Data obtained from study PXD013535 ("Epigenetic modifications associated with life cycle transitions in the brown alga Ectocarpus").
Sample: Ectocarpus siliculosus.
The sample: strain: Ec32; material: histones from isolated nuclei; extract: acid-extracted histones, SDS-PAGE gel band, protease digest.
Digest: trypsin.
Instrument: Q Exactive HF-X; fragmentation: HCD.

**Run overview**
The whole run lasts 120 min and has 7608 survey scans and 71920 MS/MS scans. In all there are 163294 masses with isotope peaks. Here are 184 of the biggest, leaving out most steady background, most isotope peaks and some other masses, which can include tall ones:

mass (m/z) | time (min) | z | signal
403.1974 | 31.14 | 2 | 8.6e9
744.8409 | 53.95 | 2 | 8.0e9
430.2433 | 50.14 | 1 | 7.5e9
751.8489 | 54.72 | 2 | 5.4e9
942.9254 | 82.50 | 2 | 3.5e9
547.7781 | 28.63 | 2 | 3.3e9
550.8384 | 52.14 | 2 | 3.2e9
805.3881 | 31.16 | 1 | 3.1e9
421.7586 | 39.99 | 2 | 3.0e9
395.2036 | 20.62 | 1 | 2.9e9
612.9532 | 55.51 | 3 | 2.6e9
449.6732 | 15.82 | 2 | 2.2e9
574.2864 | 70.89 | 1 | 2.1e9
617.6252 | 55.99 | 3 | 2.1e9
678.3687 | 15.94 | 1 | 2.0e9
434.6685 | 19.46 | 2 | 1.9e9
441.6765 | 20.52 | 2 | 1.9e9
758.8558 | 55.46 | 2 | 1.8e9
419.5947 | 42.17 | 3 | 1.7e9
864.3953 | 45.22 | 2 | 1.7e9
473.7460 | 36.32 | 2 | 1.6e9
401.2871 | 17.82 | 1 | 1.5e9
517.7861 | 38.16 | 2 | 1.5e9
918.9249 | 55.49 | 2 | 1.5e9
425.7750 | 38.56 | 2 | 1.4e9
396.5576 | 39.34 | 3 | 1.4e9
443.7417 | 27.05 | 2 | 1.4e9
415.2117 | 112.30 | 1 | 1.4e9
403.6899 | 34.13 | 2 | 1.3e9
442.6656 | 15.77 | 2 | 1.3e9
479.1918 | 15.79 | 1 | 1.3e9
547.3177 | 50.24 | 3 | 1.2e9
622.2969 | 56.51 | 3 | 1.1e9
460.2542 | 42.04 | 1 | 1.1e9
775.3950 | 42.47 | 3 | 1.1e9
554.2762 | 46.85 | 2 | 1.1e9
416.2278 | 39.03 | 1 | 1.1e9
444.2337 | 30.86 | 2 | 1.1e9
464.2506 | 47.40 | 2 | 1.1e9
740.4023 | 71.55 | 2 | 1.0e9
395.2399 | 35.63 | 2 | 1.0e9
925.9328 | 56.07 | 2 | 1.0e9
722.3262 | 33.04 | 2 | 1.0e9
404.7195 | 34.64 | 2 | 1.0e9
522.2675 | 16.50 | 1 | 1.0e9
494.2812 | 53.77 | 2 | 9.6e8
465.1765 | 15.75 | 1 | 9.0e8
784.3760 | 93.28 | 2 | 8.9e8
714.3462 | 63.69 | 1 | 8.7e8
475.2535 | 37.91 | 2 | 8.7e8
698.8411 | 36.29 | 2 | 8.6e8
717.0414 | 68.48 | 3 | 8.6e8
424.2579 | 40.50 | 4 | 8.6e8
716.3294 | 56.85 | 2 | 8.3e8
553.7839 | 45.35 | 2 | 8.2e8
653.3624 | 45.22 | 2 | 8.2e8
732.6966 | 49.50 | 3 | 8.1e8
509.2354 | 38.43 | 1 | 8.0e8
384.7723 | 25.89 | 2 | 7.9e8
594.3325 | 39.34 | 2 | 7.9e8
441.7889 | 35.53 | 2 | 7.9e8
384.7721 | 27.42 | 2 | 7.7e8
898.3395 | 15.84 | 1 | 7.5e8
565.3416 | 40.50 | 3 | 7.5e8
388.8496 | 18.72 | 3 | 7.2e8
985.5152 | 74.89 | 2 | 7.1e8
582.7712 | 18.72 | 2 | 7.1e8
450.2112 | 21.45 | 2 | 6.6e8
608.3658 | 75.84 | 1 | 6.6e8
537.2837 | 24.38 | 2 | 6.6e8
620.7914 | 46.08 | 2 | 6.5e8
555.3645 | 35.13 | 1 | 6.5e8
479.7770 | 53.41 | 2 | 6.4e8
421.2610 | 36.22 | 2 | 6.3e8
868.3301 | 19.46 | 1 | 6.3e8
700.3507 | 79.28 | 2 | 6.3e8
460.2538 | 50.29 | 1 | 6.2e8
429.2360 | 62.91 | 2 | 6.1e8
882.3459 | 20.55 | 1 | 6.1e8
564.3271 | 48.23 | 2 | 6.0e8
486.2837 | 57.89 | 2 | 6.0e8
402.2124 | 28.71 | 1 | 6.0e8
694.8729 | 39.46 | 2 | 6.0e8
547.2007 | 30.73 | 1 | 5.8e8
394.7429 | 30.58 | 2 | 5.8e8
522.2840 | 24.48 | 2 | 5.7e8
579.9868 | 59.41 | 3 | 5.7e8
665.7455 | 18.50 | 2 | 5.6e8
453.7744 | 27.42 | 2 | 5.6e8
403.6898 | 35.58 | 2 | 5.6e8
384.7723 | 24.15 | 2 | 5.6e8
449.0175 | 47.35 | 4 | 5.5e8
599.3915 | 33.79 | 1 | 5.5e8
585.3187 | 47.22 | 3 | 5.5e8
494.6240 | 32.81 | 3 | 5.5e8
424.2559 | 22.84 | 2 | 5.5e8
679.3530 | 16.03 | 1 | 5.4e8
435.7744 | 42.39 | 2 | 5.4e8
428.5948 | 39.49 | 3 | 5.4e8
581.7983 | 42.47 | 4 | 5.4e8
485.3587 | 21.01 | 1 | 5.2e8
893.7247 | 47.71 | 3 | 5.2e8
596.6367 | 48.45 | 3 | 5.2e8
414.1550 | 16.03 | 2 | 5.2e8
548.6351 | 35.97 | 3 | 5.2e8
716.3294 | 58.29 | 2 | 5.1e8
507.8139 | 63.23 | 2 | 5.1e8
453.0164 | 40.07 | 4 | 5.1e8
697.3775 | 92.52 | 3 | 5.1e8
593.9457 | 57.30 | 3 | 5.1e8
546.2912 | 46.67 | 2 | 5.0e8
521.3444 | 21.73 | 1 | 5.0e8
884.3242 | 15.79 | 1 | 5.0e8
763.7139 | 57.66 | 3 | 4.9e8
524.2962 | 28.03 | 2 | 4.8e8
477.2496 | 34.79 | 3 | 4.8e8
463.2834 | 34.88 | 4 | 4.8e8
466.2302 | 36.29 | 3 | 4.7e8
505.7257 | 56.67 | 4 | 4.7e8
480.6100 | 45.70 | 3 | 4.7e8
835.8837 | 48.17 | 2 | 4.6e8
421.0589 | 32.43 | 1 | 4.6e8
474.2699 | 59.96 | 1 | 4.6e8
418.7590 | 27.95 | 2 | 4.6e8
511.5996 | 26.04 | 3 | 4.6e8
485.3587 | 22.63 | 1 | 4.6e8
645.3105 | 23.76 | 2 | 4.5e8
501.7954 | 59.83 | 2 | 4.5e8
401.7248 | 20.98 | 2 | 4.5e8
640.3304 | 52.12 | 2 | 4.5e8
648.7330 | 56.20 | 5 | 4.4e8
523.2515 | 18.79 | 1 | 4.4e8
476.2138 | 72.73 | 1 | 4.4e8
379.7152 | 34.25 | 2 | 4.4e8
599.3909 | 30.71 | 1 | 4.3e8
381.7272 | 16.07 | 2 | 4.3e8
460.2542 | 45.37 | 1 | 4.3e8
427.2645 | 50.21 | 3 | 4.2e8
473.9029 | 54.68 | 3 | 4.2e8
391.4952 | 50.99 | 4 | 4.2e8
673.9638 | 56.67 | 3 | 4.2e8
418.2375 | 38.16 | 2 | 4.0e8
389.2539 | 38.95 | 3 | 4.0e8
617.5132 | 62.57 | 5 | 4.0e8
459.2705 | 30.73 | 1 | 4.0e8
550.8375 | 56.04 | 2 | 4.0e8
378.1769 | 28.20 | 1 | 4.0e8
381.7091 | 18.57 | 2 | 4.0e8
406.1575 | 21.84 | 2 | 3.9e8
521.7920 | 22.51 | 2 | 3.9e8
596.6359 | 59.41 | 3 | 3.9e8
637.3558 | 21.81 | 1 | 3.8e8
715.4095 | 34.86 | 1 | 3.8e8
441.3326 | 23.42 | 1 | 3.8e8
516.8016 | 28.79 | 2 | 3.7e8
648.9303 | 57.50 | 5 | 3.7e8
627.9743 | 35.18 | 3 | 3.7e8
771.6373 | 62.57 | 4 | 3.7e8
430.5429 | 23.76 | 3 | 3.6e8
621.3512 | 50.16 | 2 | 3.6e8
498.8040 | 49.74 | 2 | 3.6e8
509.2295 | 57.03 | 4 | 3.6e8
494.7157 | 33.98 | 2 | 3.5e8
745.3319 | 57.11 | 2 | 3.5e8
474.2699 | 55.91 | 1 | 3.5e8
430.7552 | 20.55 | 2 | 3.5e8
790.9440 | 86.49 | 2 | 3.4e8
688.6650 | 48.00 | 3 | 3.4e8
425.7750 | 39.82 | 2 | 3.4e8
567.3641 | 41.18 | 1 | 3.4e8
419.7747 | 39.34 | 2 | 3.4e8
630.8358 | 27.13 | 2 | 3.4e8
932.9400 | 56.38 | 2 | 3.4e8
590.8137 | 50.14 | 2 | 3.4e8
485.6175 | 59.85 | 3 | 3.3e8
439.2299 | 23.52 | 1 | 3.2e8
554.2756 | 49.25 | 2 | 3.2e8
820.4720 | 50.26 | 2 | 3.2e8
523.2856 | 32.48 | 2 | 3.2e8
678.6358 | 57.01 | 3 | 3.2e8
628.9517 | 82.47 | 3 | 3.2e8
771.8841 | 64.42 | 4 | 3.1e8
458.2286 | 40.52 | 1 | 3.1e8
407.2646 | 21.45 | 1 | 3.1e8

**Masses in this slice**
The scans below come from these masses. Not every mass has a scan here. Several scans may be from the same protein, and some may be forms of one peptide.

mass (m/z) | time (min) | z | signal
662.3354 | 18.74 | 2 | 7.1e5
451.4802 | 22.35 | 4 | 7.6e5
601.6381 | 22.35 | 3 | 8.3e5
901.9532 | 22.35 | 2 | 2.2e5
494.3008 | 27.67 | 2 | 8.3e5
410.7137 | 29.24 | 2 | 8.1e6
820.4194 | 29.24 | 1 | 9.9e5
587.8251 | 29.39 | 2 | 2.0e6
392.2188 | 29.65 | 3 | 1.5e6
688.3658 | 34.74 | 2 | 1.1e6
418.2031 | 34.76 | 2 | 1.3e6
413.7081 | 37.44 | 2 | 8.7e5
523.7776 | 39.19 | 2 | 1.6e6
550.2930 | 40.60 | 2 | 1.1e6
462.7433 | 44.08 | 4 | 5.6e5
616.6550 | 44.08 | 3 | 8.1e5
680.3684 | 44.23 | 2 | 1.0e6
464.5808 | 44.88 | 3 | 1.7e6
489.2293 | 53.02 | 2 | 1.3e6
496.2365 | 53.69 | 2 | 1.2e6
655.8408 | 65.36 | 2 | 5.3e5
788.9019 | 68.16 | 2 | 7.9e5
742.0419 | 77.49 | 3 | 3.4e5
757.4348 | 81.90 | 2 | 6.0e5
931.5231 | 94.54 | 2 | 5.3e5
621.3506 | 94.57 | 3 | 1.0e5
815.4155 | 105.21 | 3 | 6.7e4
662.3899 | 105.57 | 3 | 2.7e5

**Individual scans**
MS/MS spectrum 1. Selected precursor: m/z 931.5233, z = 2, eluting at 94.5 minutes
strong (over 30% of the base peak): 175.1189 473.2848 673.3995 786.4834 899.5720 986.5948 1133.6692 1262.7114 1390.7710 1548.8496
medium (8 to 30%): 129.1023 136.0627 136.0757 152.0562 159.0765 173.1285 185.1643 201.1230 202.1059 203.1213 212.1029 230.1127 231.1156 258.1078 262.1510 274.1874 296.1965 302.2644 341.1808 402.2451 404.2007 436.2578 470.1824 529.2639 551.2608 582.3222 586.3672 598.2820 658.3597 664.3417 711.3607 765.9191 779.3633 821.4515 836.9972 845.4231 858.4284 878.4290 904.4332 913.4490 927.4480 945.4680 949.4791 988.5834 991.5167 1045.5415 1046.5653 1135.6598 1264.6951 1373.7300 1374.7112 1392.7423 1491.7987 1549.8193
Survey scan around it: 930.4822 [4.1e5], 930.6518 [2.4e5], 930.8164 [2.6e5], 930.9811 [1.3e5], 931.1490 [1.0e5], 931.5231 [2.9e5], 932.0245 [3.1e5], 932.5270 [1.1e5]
Assignments: 159.0765: internal GT; 173.1285: a2+; 175.1189: y1+; 201.1230: b2+; 212.1029: internal TQ-H2O; 230.1127: internal TQ; 258.1078: internal QE; 274.1874: y2+; 296.1965: b3-H2O+; 402.2451: y3+; 473.2848: y4+; 582.3222: b6-H2O+; 586.3672: y5+; 673.3995: y6+; 711.3607: b7-H2O+; 765.9191: y14-H2O++; 786.4834: y7+; 858.4284: b8-H2O+; 899.5720: y8+; 945.4680: b9-H2O+; 986.5948: y9+; 1133.6692: y10+; 1262.7114: y11+; 1390.7710: y12+; 1548.8496: y14+
Peptide: LSLGTQEFSLLSLAQVR [99%]

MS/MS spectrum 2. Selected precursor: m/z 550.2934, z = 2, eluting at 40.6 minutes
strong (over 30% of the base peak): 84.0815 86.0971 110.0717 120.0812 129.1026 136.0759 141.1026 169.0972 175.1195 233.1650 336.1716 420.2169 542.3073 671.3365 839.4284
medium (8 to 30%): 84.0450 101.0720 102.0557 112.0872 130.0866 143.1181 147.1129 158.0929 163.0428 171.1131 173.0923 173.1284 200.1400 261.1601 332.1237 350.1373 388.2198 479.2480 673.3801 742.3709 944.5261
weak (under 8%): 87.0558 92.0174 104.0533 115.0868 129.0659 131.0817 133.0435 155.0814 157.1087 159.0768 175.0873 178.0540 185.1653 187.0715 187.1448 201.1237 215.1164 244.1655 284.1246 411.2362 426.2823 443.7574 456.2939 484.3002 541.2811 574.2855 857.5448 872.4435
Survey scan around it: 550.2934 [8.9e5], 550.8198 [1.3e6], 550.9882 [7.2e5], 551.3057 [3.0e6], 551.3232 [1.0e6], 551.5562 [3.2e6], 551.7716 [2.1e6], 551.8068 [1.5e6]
Assignments: 84.0450: Imm-E-H2O; 84.0815: Imm-K-NH3; 86.0971: Imm-L/I; 102.0557: Imm-E; 120.0812: Imm-F; 129.1026: y1-H2O+; 130.0866: y1-NH3+; 141.1026: internal PA-CO; 147.1129: y1+; 155.0814: internal PG; 159.0768: internal GE-CO; 169.0972: internal PA; 187.0715: internal GE; 233.1650: a2+; 261.1601: b2+; 284.1246: internal PGE; 336.1716: y7++; 388.2198: y4+; 411.2362: b4-H2O+; 420.2169: y9++; 574.2855: y6+; 671.3365: y7+; 742.3709: y8+; 839.4284: y9+
Peptide: FLPAPGEGPSK [95%]

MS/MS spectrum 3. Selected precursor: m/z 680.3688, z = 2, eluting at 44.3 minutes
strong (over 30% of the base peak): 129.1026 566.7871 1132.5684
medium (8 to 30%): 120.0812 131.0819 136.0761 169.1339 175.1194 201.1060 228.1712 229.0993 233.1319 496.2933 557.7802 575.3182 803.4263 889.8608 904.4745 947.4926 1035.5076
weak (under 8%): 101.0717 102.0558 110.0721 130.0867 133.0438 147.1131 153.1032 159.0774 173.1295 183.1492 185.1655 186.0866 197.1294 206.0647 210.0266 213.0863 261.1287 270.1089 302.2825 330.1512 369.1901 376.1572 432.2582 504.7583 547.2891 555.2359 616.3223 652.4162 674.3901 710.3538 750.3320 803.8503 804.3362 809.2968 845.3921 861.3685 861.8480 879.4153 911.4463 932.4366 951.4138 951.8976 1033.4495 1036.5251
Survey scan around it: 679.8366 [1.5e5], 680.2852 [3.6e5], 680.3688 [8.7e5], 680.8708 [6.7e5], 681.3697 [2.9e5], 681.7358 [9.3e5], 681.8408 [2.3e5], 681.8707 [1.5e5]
Assignments: 102.0558: Imm-E; 175.1194: y1+; 228.1712: b2+; 330.1512: internal PMT; 557.7802: y10-H2O++; 566.7871: y10++; 575.3182: y5+; 616.3223: y11++; 674.3901: y6+; 803.4263: y7+; 904.4745: y8+; 1035.5076: y9+; 1132.5684: y10+
Peptide: KVPMTEVSEALR [99%]

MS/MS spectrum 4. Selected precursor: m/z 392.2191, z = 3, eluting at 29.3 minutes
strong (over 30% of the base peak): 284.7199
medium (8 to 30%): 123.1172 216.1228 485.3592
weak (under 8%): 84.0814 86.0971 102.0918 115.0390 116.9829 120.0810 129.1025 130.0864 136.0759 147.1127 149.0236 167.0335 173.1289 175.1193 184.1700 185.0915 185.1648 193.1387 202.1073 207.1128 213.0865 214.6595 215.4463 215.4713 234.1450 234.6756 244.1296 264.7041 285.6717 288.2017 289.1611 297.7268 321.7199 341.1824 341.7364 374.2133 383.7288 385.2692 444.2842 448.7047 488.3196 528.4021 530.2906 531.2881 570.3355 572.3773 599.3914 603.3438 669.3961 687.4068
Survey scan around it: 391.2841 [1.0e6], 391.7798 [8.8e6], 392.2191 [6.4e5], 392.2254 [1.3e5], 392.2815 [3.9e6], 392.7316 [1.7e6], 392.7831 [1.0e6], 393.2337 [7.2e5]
Assignments: 84.0814: Imm-K-NH3; 86.0971: Imm-L/I; 175.1193: y1+; 288.2017: y2+; 488.3196: y4+; 603.3438: y5+
Peptide: KAEATADSLIR [90%]

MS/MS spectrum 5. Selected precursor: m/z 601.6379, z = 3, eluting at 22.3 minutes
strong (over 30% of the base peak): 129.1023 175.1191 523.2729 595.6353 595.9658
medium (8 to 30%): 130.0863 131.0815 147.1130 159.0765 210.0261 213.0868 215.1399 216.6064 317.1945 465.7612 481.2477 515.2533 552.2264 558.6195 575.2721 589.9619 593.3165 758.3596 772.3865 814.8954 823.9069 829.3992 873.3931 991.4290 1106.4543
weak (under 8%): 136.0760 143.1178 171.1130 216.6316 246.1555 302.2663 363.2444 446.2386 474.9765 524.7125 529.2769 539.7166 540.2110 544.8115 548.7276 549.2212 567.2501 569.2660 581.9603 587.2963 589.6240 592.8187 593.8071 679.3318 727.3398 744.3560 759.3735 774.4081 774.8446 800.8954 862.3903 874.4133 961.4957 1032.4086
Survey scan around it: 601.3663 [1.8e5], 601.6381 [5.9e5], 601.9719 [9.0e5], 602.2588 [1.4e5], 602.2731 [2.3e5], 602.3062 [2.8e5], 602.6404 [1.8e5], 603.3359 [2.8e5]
Assignments: 175.1191: y1+; 215.1399: a2+; 246.1555: y2+; 317.1945: y3+; 446.2386: y4+; 465.7612: y8++; 515.2533: b8++; 523.2729: y9++; 558.6195: y14+++; 575.2721: y5+; 595.6353: prec-H2O+++; 595.9658: prec-NH3+++; 679.3318: b11++; 758.3596: b6+; 772.3865: y13-NH3++; 774.4081: y7+; 814.8954: b14++; 873.3931: b7+
Peptide: ELTREEDRAKEEAAR [99%]

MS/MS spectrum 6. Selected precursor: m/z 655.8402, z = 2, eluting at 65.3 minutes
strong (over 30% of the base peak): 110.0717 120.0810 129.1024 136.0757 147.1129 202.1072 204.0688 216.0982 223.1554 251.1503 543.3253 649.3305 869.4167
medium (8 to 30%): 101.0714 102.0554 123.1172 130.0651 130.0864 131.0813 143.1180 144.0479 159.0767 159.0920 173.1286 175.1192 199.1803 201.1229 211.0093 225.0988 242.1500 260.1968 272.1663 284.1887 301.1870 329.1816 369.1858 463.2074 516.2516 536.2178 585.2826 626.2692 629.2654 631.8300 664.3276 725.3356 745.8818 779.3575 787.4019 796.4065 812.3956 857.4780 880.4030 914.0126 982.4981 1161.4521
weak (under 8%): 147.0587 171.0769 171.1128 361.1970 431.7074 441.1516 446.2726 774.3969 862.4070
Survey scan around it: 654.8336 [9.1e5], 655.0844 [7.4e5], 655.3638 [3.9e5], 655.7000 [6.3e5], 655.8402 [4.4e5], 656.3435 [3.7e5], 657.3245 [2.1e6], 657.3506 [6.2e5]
Assignments: 102.0554: Imm-E; 120.0810: Imm-F; 131.0813: a2+; 136.0757: Imm-Y; 159.0767: b2+; 175.1192: y1+; 216.0982: b3+; 242.1500: internal AGL; 301.1870: a4+; 329.1816: b4+; 649.3305: y5+; 812.3956: y6+; 869.4167: y7+; 982.4981: y8+
Peptide: SAGLLGYPETFR [99%]

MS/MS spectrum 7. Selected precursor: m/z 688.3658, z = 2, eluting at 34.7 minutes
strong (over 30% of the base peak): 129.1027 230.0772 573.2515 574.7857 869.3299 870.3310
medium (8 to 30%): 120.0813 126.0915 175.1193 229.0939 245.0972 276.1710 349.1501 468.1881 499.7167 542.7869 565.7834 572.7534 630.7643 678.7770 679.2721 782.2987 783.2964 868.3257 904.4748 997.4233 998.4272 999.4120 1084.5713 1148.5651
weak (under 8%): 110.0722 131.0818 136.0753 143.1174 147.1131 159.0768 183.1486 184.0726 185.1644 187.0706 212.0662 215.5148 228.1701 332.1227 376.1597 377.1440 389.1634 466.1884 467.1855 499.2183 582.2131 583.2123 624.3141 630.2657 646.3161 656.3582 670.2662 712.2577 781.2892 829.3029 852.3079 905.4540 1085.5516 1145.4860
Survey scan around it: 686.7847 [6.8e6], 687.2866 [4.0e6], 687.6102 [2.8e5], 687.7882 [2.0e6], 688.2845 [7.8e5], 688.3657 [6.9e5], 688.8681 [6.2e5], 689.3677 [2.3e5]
Relative to scan 3, this peptide measures about 15.99 Da heavier. The peaks in common include scan 3's b2+, y1+ and y8+. Moved by the same mass, divided by the ion's charge: that scan's y10+ to 1148.5651, y10++ to 574.7857, y11++ to 624.3141.
Assignments: 175.1193: y1+; 228.1701: b2+; 542.7869: y10-CH4SO++; 565.7834: y10-H2O++; 574.7857: y10++; 624.3141: y11++; 904.4748: y8+; 1084.5713: y10-CH4SO+; 1148.5651: y10+
Peptide: KVPM(ox)TEVSEALR [90%]

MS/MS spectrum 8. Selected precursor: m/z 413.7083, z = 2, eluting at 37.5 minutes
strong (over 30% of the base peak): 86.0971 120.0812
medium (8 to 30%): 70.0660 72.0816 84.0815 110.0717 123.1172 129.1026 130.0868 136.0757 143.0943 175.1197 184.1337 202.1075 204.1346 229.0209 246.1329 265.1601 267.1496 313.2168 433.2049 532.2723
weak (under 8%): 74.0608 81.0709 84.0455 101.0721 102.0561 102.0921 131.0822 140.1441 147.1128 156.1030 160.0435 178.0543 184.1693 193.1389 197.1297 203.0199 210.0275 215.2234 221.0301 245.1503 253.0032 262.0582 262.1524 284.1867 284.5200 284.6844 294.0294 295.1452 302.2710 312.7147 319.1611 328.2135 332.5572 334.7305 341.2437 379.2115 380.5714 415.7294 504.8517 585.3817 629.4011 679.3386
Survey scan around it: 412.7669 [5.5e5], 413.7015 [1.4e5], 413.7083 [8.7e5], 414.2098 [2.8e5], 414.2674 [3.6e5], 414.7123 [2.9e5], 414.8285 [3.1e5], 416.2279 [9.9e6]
Assignments: 72.0816: Imm-V; 84.0815: Imm-K-NH3; 120.0812: Imm-F; 129.1026: y1-H2O+; 130.0868: y1-NH3+; 147.1128: y1+; 204.1346: y2+; 267.1496: a2+; 295.1452: b2+; 319.1611: y3+; 433.2049: y4+; 532.2723: y5+; 679.3386: y6+
Peptide: FFVNDGK [99%]

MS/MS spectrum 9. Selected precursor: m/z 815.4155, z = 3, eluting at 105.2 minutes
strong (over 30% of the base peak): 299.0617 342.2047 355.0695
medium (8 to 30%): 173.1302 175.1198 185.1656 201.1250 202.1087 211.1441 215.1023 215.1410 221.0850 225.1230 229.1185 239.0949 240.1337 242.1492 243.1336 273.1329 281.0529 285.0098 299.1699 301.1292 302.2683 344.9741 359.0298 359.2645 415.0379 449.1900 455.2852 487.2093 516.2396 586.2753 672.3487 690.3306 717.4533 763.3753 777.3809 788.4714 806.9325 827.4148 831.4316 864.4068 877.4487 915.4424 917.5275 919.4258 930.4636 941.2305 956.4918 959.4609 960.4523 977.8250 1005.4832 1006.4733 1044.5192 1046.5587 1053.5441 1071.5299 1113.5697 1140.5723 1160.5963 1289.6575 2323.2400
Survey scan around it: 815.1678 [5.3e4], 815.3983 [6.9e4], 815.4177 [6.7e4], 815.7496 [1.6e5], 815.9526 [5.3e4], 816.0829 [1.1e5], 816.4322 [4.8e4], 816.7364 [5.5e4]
Assignments: none
Peptide: unknown

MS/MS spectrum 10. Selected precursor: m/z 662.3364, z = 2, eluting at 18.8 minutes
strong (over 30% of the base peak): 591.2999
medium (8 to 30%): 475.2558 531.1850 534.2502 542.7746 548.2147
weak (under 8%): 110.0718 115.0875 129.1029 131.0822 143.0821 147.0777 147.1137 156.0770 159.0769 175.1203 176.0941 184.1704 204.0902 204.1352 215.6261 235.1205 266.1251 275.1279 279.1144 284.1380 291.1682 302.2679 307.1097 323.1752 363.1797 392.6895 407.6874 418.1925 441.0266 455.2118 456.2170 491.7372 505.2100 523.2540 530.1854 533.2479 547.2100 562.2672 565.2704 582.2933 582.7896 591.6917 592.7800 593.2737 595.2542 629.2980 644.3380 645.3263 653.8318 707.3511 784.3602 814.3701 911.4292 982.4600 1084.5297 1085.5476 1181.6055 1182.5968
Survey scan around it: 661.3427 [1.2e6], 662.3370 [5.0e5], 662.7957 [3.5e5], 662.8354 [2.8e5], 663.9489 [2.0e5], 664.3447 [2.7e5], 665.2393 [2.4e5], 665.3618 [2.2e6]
Assignments: 115.0875: a2+; 129.1029: y1-H2O+; 143.0821: b2+; 147.1137: y1+; 204.1352: y2+; 291.1682: y3+; 323.1752: internal PPQ; 475.2558: y5+; 542.7746: y10++; 582.2933: y11-H2O++; 582.7896: y11-NH3++; 591.2999: y11++; 653.8318: prec-NH3++; 707.3511: internal PPQQQQ; 1084.5297: y10+; 1181.6055: y11+
Peptide: AAPPQQQQPSSGK [99%]

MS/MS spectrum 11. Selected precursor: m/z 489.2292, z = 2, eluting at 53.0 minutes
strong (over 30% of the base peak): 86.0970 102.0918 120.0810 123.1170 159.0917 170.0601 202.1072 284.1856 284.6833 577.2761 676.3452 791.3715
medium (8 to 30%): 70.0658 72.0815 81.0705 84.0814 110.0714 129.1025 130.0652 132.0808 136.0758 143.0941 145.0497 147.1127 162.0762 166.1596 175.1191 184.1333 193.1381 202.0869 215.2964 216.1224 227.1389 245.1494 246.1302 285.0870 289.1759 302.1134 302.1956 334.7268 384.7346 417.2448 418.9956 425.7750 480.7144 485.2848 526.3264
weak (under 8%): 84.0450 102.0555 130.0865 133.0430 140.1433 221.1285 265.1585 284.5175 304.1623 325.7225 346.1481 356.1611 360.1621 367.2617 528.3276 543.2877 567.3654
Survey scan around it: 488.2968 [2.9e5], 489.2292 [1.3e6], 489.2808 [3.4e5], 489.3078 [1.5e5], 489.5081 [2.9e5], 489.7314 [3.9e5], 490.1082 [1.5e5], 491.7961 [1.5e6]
Assignments: 72.0815: Imm-V; 84.0450: Imm-E-H2O; 86.0970: Imm-L/I; 102.0555: Imm-E; 133.0430: Imm-C(cam); 159.0917: Imm-W; 175.1191: y1+; 302.1134: b2+; 304.1623: y2+; 417.2448: y3+; 480.7144: prec-NH3++; 577.2761: y4+; 676.3452: y5+; 791.3715: y6+
Peptide: WDVC(cam)LER [99%]

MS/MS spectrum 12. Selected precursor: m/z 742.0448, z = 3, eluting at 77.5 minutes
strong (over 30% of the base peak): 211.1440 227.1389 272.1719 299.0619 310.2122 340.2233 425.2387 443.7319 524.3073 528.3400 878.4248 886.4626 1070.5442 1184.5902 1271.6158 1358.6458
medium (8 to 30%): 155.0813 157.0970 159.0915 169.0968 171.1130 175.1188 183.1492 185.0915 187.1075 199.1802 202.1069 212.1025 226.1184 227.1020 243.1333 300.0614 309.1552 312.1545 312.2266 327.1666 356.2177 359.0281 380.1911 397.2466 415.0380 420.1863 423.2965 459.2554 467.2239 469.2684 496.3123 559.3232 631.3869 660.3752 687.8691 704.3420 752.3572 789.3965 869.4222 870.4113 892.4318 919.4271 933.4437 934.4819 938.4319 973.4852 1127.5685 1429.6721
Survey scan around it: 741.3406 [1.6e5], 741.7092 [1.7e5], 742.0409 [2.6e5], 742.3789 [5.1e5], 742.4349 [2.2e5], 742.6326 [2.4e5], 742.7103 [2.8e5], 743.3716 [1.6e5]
Assignments: 155.0813: internal GP; 157.0970: internal PS-CO; 169.0968: internal PA; 175.1188: y1+; 183.1492: internal LP-CO; 185.0915: internal PS; 211.1440: internal LP; 212.1025: internal GGP; 226.1184: internal PAG; 227.1020: internal EP; 227.1389: b2+; 243.1333: internal IE; 272.1719: y2+; 312.2266: a3+; 327.1666: internal PAGT; 340.2233: b3+; 356.2177: internal LIE; 443.7319: y8++; 469.2684: b4+; 559.3232: y5+; 660.3752: y6+; 789.3965: y7+; 869.4222: y8-NH3+; 878.4248: y19++; 886.4626: y8+; 973.4852: y9+; 1070.5442: y10+; 1127.5685: y11+; 1184.5902: y12+; 1271.6158: y13+; 1358.6458: y14+; 1429.6721: y15+
Peptide: (ac)-ALIEPAGTASSGGPSPETSSLPR [99%]

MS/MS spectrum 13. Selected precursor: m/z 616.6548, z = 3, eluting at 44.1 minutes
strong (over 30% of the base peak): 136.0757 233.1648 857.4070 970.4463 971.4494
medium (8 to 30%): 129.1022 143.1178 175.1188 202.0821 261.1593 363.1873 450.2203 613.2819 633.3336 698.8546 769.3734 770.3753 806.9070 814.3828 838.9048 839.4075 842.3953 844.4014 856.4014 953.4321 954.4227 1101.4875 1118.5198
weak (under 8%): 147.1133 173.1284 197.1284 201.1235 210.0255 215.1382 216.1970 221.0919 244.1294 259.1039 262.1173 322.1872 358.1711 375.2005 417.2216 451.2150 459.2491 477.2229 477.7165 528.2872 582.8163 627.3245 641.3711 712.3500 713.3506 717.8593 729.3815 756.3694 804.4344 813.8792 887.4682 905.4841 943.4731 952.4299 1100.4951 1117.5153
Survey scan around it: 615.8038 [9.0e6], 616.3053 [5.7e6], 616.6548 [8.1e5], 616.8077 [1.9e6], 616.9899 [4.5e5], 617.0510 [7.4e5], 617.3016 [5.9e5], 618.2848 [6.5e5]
Assignments: 136.0757: Imm-Y; 175.1188: y1+; 322.1872: y2+; 459.2491: y3+; 528.2872: b5+; 641.3711: b6+; 712.3500: y6-NH3+; 729.3815: y6+; 804.4344: b7+; 844.4014: y7+; 887.4682: b8-H2O+; 905.4841: b8+; 943.4731: y8+
Peptide: ASNRVIYTVDNGVHFR [90%]
Likely interfering peptide: LFNSGVYSTDK/2 at m/z 615.80, with 147.1133: y1+; 261.1593: b2+; 363.1873: y3+; 375.2005: b3+; 450.2203: y4+; 613.2819: y5+; 769.3734: y7+; 856.4014: y8+; 970.4463: y9+; 1117.5153: y10+

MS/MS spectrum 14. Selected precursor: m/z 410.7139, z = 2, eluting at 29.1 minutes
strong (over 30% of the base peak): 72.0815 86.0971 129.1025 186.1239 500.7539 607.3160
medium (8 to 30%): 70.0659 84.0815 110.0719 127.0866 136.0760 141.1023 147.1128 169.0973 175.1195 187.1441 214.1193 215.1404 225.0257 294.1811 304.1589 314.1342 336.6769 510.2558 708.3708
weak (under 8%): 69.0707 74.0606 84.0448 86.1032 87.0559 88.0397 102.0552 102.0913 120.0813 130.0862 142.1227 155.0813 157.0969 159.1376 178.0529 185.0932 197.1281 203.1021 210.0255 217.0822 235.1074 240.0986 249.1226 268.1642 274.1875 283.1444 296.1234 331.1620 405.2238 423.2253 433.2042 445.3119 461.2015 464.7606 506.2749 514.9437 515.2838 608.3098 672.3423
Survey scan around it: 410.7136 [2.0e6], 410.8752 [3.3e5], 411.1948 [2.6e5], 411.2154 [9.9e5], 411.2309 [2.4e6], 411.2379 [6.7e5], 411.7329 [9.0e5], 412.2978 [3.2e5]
Assignments: 70.0659: Imm-P; 72.0815: Imm-V; 84.0448: Imm-E-H2O; 84.0815: Imm-K-NH3; 87.0559: a1+; 102.0552: Imm-E; 120.0813: Imm-F; 129.1025: y1-H2O+; 130.0862: y1-NH3+; 147.1128: y1+; 186.1239: a2+; 214.1193: b2+; 294.1811: y2+; 296.1234: internal PSE-H2O; 304.1589: y5++; 314.1342: internal PSE; 423.2253: y3+; 461.2015: internal PSEF; 510.2558: y4+; 607.3160: y5+
Peptide: NVPSEFK [98%]

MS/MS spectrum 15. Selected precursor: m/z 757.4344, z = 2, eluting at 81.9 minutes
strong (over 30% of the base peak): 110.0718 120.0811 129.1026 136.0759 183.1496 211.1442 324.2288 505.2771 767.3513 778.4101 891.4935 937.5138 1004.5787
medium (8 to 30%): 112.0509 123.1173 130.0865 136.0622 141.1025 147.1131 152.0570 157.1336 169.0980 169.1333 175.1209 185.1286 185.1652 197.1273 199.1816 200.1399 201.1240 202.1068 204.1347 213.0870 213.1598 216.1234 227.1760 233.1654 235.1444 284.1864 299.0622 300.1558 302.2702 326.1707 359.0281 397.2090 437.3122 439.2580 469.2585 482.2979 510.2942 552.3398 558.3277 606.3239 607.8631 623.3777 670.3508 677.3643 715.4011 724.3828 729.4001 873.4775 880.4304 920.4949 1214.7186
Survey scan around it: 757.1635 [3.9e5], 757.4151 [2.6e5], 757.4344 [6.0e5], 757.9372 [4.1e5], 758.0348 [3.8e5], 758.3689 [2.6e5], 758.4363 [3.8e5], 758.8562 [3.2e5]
Assignments: 120.0811: Imm-F; 129.1026: y1-H2O+; 130.0865: y1-NH3+; 147.1131: y1+; 157.1336: a2+; 183.1496: internal PL-CO; 185.1286: b2+; 199.1816: internal LL-CO; 204.1347: y2+; 211.1442: internal PL; 213.0870: internal DP; 227.1760: internal LL; 300.1558: b3+; 324.2288: internal PLL; 326.1707: internal DPL; 397.2090: b4+; 437.3122: internal PLLL; 439.2580: internal DPLL; 482.2979: a5+; 505.2771: y5+; 510.2942: b5+; 606.3239: y6+; 607.8631: y12++; 623.3777: b6+; 677.3643: y7+; 778.4101: y8+; 873.4775: y9-H2O+; 891.4935: y9+; 1004.5787: y10+; 1214.7186: y12+
Peptide: LADPLLLTATPGFGK [99%]

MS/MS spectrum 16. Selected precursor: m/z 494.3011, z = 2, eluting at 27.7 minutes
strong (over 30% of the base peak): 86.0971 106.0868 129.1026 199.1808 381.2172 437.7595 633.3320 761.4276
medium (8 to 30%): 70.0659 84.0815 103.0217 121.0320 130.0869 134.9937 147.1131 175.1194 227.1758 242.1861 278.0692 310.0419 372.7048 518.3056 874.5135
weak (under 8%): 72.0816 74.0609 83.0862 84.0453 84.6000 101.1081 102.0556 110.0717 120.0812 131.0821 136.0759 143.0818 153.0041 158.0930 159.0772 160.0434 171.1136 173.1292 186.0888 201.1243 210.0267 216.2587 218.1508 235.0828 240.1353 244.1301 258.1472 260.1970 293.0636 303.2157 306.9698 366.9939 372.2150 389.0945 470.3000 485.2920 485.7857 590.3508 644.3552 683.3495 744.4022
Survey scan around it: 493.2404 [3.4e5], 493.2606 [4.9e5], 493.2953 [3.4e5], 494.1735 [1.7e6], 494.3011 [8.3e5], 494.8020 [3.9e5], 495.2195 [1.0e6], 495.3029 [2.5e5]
Assignments: 74.0609: Imm-T; 84.0815: Imm-K-NH3; 86.0971: Imm-L/I; 101.1081: Imm-K; 129.1026: y1-H2O+; 130.0869: y1-NH3+; 147.1131: y1+; 199.1808: a2+; 227.1758: b2+; 242.1861: internal LK; 244.1301: internal KD; 303.2157: y2+; 372.2150: y6-H2O++; 372.7048: y6-NH3++; 381.2172: y6++; 437.7595: y7++; 470.3000: b4+; 485.2920: prec-H2O++; 485.7857: prec-NH3++; 518.3056: y4+; 633.3320: y5+; 744.4022: y6-NH3+; 761.4276: y6+; 874.5135: y7+
Peptide: LLKDTNRK [90%]

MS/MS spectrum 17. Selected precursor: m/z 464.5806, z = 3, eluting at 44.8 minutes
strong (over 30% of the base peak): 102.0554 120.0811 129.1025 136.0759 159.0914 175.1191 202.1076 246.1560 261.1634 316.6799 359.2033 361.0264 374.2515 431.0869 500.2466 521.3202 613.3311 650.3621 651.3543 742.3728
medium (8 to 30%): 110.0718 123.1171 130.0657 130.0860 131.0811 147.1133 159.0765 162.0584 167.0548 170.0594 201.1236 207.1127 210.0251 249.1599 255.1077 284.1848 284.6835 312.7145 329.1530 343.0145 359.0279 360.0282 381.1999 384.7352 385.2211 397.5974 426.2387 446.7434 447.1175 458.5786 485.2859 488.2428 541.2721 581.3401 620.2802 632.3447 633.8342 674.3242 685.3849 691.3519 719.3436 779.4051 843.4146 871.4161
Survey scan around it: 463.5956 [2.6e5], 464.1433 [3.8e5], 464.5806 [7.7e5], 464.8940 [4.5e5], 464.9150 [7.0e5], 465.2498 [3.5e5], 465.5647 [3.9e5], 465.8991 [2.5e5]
Assignments: 102.0554: Imm-E; 120.0811: Imm-F; 175.1191: y1+; 246.1560: y2+; 255.1077: b2-NH3+; 261.1634: y4++; 316.6799: y5-H2O++; 374.2515: y3+; 381.1999: y6-H2O++; 385.2211: b3+; 426.2387: y10+++; 446.7434: y7++; 458.5786: prec-H2O+++; 500.2466: b4+; 521.3202: y4+; 613.3311: b5+; 650.3621: y5+; 742.3728: b6+; 779.4051: y6+; 871.4161: b7+
Peptide: DRLDLEEFKAR [99%]

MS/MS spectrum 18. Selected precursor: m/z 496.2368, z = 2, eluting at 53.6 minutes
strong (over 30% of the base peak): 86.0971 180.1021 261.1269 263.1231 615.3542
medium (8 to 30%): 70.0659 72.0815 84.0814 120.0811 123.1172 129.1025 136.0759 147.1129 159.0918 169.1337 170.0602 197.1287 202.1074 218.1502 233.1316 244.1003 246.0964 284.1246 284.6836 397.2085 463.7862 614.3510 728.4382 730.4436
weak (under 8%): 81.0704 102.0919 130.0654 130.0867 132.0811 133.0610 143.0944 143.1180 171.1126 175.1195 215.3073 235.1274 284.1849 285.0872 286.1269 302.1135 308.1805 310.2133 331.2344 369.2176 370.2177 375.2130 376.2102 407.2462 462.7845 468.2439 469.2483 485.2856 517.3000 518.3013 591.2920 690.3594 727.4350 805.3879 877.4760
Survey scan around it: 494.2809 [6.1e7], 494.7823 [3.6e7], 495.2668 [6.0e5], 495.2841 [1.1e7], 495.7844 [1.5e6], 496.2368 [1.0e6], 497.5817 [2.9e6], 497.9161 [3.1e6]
Against scan 11, this peptide measures about 14.02 Da heavier. Shared peaks include scan 11's b2+ and y1+. Shifted by that mass: that scan's y4+ to 591.2920, y5+ to 690.3594, y6+ to 805.3879.
Assignments: 72.0815: Imm-V; 86.0971: Imm-L/I; 159.0918: Imm-W; 175.1195: y1+; 302.1135: b2+; 591.2920: y4+; 690.3594: y5+; 805.3879: y6+
Peptide: WDVC(pam)LER [65%]

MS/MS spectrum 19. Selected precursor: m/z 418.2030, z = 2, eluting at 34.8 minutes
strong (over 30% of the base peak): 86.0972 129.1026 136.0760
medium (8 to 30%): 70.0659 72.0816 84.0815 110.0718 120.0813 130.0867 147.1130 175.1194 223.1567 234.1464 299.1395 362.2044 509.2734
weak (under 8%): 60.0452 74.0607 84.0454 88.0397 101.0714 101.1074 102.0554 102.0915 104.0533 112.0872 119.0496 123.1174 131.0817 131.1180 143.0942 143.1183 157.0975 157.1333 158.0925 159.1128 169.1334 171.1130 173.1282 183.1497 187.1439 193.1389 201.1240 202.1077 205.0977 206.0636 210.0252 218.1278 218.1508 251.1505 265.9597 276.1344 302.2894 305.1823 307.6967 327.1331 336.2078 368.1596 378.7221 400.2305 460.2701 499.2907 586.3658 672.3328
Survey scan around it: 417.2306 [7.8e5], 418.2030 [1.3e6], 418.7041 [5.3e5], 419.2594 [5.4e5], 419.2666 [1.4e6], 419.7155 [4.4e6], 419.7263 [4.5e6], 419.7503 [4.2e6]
Assignments: 60.0452: Imm-S; 84.0815: Imm-K-NH3; 101.1074: Imm-K; 120.0813: Imm-F; 129.1026: y1-H2O+; 130.0867: y1-NH3+; 136.0760: Imm-Y; 147.1130: y1+; 205.0977: internal FG; 234.1464: y2+; 276.1344: internal FGA; 299.1395: a2+; 305.1823: y3+; 327.1331: b2+; 362.2044: y4+; 368.1596: internal YFG; 509.2734: y5+; 672.3328: y6+
Peptide: YYFGASK [99%]

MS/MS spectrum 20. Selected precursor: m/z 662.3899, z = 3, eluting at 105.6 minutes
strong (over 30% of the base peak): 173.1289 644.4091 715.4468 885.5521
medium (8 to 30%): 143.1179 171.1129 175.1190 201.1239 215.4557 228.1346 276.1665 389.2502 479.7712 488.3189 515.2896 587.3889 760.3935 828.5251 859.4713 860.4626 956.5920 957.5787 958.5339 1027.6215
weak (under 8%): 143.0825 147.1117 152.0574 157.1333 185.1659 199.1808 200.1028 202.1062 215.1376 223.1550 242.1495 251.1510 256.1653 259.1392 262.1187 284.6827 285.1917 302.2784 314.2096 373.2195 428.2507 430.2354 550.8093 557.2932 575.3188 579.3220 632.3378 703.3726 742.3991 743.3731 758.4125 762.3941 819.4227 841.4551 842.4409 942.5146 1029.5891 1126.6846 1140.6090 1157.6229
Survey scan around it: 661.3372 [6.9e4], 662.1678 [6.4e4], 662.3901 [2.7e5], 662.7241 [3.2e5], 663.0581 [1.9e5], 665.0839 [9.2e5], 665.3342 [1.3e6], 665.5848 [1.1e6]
Assignments: 143.0825: internal AA; 143.1179: internal VA-CO; 171.1129: internal VA; 173.1289: a2+; 175.1190: y1+; 200.1028: internal AAG; 201.1239: b2+; 215.1376: internal LT; 228.1346: internal IN; 242.1495: internal VAA; 256.1653: internal GVV; 259.1392: y2-NH3+; 262.1187: internal NF; 276.1665: y2+; 285.1917: y5-H2O++; 314.2096: b3+; 389.2502: y3+; 428.2507: b4+; 488.3189: y4+; 575.3188: b5+; 587.3889: y5+; 632.3378: b6+; 644.4091: y6+; 703.3726: b7+; 715.4468: y7+; 742.3991: b8-H2O+; 743.3731: b8-NH3+; 760.3935: b8+; 828.5251: y8+; 841.4551: b9-H2O+; 842.4409: b9-NH3+; 859.4713: b9+; 885.5521: y9+; 956.5920: y10+; 958.5339: b10+; 1027.6215: y11+; 1126.6846: y12+; 1140.6090: b13-NH3+; 1157.6229: b13+
Peptide: TVINFGAGVVAAGLAGVVLTR [99%]

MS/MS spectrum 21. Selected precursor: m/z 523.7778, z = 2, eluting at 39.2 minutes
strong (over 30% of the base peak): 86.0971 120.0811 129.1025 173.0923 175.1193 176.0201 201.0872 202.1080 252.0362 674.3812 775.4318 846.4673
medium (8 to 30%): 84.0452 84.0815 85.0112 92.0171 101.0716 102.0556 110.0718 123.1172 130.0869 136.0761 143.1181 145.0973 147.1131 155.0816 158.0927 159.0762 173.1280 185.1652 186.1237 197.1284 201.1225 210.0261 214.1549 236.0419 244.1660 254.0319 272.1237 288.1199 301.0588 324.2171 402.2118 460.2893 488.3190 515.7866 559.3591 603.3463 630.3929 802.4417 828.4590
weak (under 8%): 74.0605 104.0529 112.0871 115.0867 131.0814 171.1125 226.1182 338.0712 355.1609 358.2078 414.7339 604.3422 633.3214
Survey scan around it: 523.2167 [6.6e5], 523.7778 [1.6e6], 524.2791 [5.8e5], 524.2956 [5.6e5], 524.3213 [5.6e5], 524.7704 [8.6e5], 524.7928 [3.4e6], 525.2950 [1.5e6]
Relative to scan 4, this peptide measures about 128.09 Da lighter. The peaks in common include scan 4's y1+, y4+ and y5+.
Assignments: 74.0605: Imm-T; 84.0452: Imm-E-H2O; 86.0971: Imm-L/I; 102.0556: Imm-E; 112.0871: Imm-R-NH3; 158.0927: y1-NH3+; 173.0923: a2+; 173.1280: internal SL-CO; 175.1193: y1+; 201.0872: b2+; 201.1225: internal SL; 272.1237: b3+; 288.1199: internal TAD; 355.1609: b4-H2O+; 414.7339: y8-H2O++; 488.3190: y4+; 603.3463: y5+; 674.3812: y6+; 775.4318: y7+; 828.4590: y8-H2O+; 846.4673: y8+
Peptide: AEATADSLIR [99%]

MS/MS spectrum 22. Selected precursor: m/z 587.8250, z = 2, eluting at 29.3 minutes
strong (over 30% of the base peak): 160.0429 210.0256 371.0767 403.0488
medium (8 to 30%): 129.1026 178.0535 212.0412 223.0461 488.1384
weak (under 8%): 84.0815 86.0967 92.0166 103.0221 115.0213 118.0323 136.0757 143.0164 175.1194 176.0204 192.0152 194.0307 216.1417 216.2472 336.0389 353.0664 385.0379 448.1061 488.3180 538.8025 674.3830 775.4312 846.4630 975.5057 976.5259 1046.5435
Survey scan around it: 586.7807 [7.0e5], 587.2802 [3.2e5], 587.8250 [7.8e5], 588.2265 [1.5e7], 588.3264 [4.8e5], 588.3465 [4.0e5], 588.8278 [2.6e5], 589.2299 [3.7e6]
Relative to scan 21, this peptide measures about 128.09 Da heavier. Shared peaks include that scan's y1+, y4+, y6+, y7+ and y8+.
Assignments: 84.0815: Imm-K-NH3; 86.0967: Imm-L/I; 175.1194: y1+; 488.3180: y4+; 674.3830: y6+; 775.4312: y7+; 846.4630: y8+; 975.5057: y9+; 1046.5435: y10+
Peptide: KAEATADSLIR [90%]

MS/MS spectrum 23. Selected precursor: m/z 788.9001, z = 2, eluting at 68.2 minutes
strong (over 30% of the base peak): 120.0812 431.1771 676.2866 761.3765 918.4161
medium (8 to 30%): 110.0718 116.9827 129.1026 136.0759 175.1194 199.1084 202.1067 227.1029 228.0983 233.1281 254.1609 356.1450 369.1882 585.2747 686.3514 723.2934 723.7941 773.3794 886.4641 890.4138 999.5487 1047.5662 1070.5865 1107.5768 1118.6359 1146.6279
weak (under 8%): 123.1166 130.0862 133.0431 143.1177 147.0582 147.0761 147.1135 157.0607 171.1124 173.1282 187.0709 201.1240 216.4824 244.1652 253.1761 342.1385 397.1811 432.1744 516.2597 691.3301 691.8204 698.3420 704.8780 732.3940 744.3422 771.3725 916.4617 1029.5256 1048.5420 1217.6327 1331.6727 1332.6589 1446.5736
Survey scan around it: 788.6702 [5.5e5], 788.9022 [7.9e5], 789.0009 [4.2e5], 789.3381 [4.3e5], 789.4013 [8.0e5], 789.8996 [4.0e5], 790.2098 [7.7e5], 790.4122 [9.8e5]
Assignments: 120.0812: Imm-F; 147.0761: a2+; 157.0607: b2-H2O+; 187.0709: y2-H2O+; 228.0983: b3-H2O+; 342.1385: b5-H2O+; 356.1450: internal PEE; 431.1771: y4+; 686.3514: y6+; 773.3794: y7+; 886.4641: y8+; 999.5487: y9+; 1047.5662: b11+; 1070.5865: y10+; 1118.6359: a12+; 1146.6279: b12+
Peptide: SSAGGFALLSRVPEEG [99%]

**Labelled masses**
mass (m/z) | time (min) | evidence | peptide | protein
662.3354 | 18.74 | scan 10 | AAPPQQQQPSSGK | Uncharacterized protein (D7G7U7)
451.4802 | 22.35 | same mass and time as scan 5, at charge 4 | ELTREEDRAKEEAAR | Uncharacterized protein (D7G7U7)
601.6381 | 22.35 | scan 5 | ELTREEDRAKEEAAR | Uncharacterized protein (D7G7U7)
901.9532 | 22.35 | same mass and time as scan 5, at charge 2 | ELTREEDRAKEEAAR | Uncharacterized protein (D7G7U7)
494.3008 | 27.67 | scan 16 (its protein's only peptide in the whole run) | LLKDTNRK | DYHC9 (rests on one peptide)
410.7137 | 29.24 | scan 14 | NVPSEFK | MICOS complex subunit MIC10 (D7FW43)
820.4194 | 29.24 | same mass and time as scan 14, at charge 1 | NVPSEFK | MICOS complex subunit MIC10 (D7FW43)
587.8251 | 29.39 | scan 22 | KAEATADSLIR | Uncharacterized protein (D7G7U7)
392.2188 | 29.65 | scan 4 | KAEATADSLIR | Uncharacterized protein (D7G7U7)
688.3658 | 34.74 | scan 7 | KVPM(ox)TEVSEALR | Plastid lipid-associated protein/fibrillin conserved domain-containing protein (D8LH18)
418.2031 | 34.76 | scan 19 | YYFGASK | Saccharopine dehydrogenase NADP binding domain-containing protein (D8LSB2)
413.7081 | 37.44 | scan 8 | FFVNDGK | Plastid lipid-associated protein/fibrillin conserved domain-containing protein (D8LH18)
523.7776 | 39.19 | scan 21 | AEATADSLIR | Uncharacterized protein (D7G7U7)
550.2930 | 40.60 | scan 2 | FLPAPGEGPSK | Saccharopine dehydrogenase NADP binding domain-containing protein (D8LSB2)
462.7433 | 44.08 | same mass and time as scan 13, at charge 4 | ASNRVIYTVDNGVHFR | Uncharacterized protein (D7FVZ1)
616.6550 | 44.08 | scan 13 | ASNRVIYTVDNGVHFR | Uncharacterized protein (D7FVZ1)
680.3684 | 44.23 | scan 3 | KVPMTEVSEALR | Plastid lipid-associated protein/fibrillin conserved domain-containing protein (D8LH18)
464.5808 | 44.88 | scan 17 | DRLDLEEFKAR | Uncharacterized protein (D7FVZ1)
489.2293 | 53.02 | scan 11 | WDVC(cam)LER | MICOS complex subunit MIC10 (D7FW43)
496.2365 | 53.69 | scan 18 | WDVC(pam)LER (uncertain) | MICOS complex subunit MIC10 (D7FW43), if the peptide is right
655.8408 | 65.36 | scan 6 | SAGLLGYPETFR | Saccharopine dehydrogenase NADP binding domain-containing protein (D8LSB2)
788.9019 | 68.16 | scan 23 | SSAGGFALLSRVPEEG | Plastid lipid-associated protein/fibrillin conserved domain-containing protein (D8LH18)
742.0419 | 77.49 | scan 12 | (ac)-ALIEPAGTASSGGPSPETSSLPR | Uncharacterized protein (D7FVZ1)
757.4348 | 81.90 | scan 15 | LADPLLLTATPGFGK | Saccharopine dehydrogenase NADP binding domain-containing protein (D8LSB2)
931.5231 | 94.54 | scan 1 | LSLGTQEFSLLSLAQVR | Uncharacterized protein (D7FVZ1)
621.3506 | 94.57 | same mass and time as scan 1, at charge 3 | LSLGTQEFSLLSLAQVR | Uncharacterized protein (D7FVZ1)
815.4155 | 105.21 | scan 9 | unassigned | -
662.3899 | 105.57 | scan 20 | TVINFGAGVVAAGLAGVVLTR | MICOS complex subunit MIC10 (D7FW43)

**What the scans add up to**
- Scans 1, 12, 13 and 17: 4 peptides of Uncharacterized protein (Esi_0003_0120, D7FVZ1). These scans cover residues 2-24, 42-52, 68-83 and 95-111 of its 197 residues.
- Scans 2, 6, 15 and 19: 4 peptides of Saccharopine dehydrogenase NADP binding domain-containing protein (Esi_0070_0139, D8LSB2). These scans cover residues 179-185, 214-228, 261-272 and 316-326 of its 418 residues.
- Scans 3, 7, 8 and 23: 3 peptides of Plastid lipid-associated protein/fibrillin conserved domain-containing protein (Esi_0186_0019, D8LH18). These scans cover residues 85-96, 199-205 and 211-226 of its 226 residues.
- Scans 4, 5, 10, 21 and 22: 4 peptides of Uncharacterized protein (Esi_0085_0094, D7G7U7). These scans cover residues 61-86 and 131-143 of its 187 residues.
- Scans 11, 14 and 20: 3 peptides of MICOS complex subunit MIC10 (Esi_0003_0218, D7FW43). These scans cover residues 8-14 and 19-46 of its 77 residues. Scan 18 may belong here too.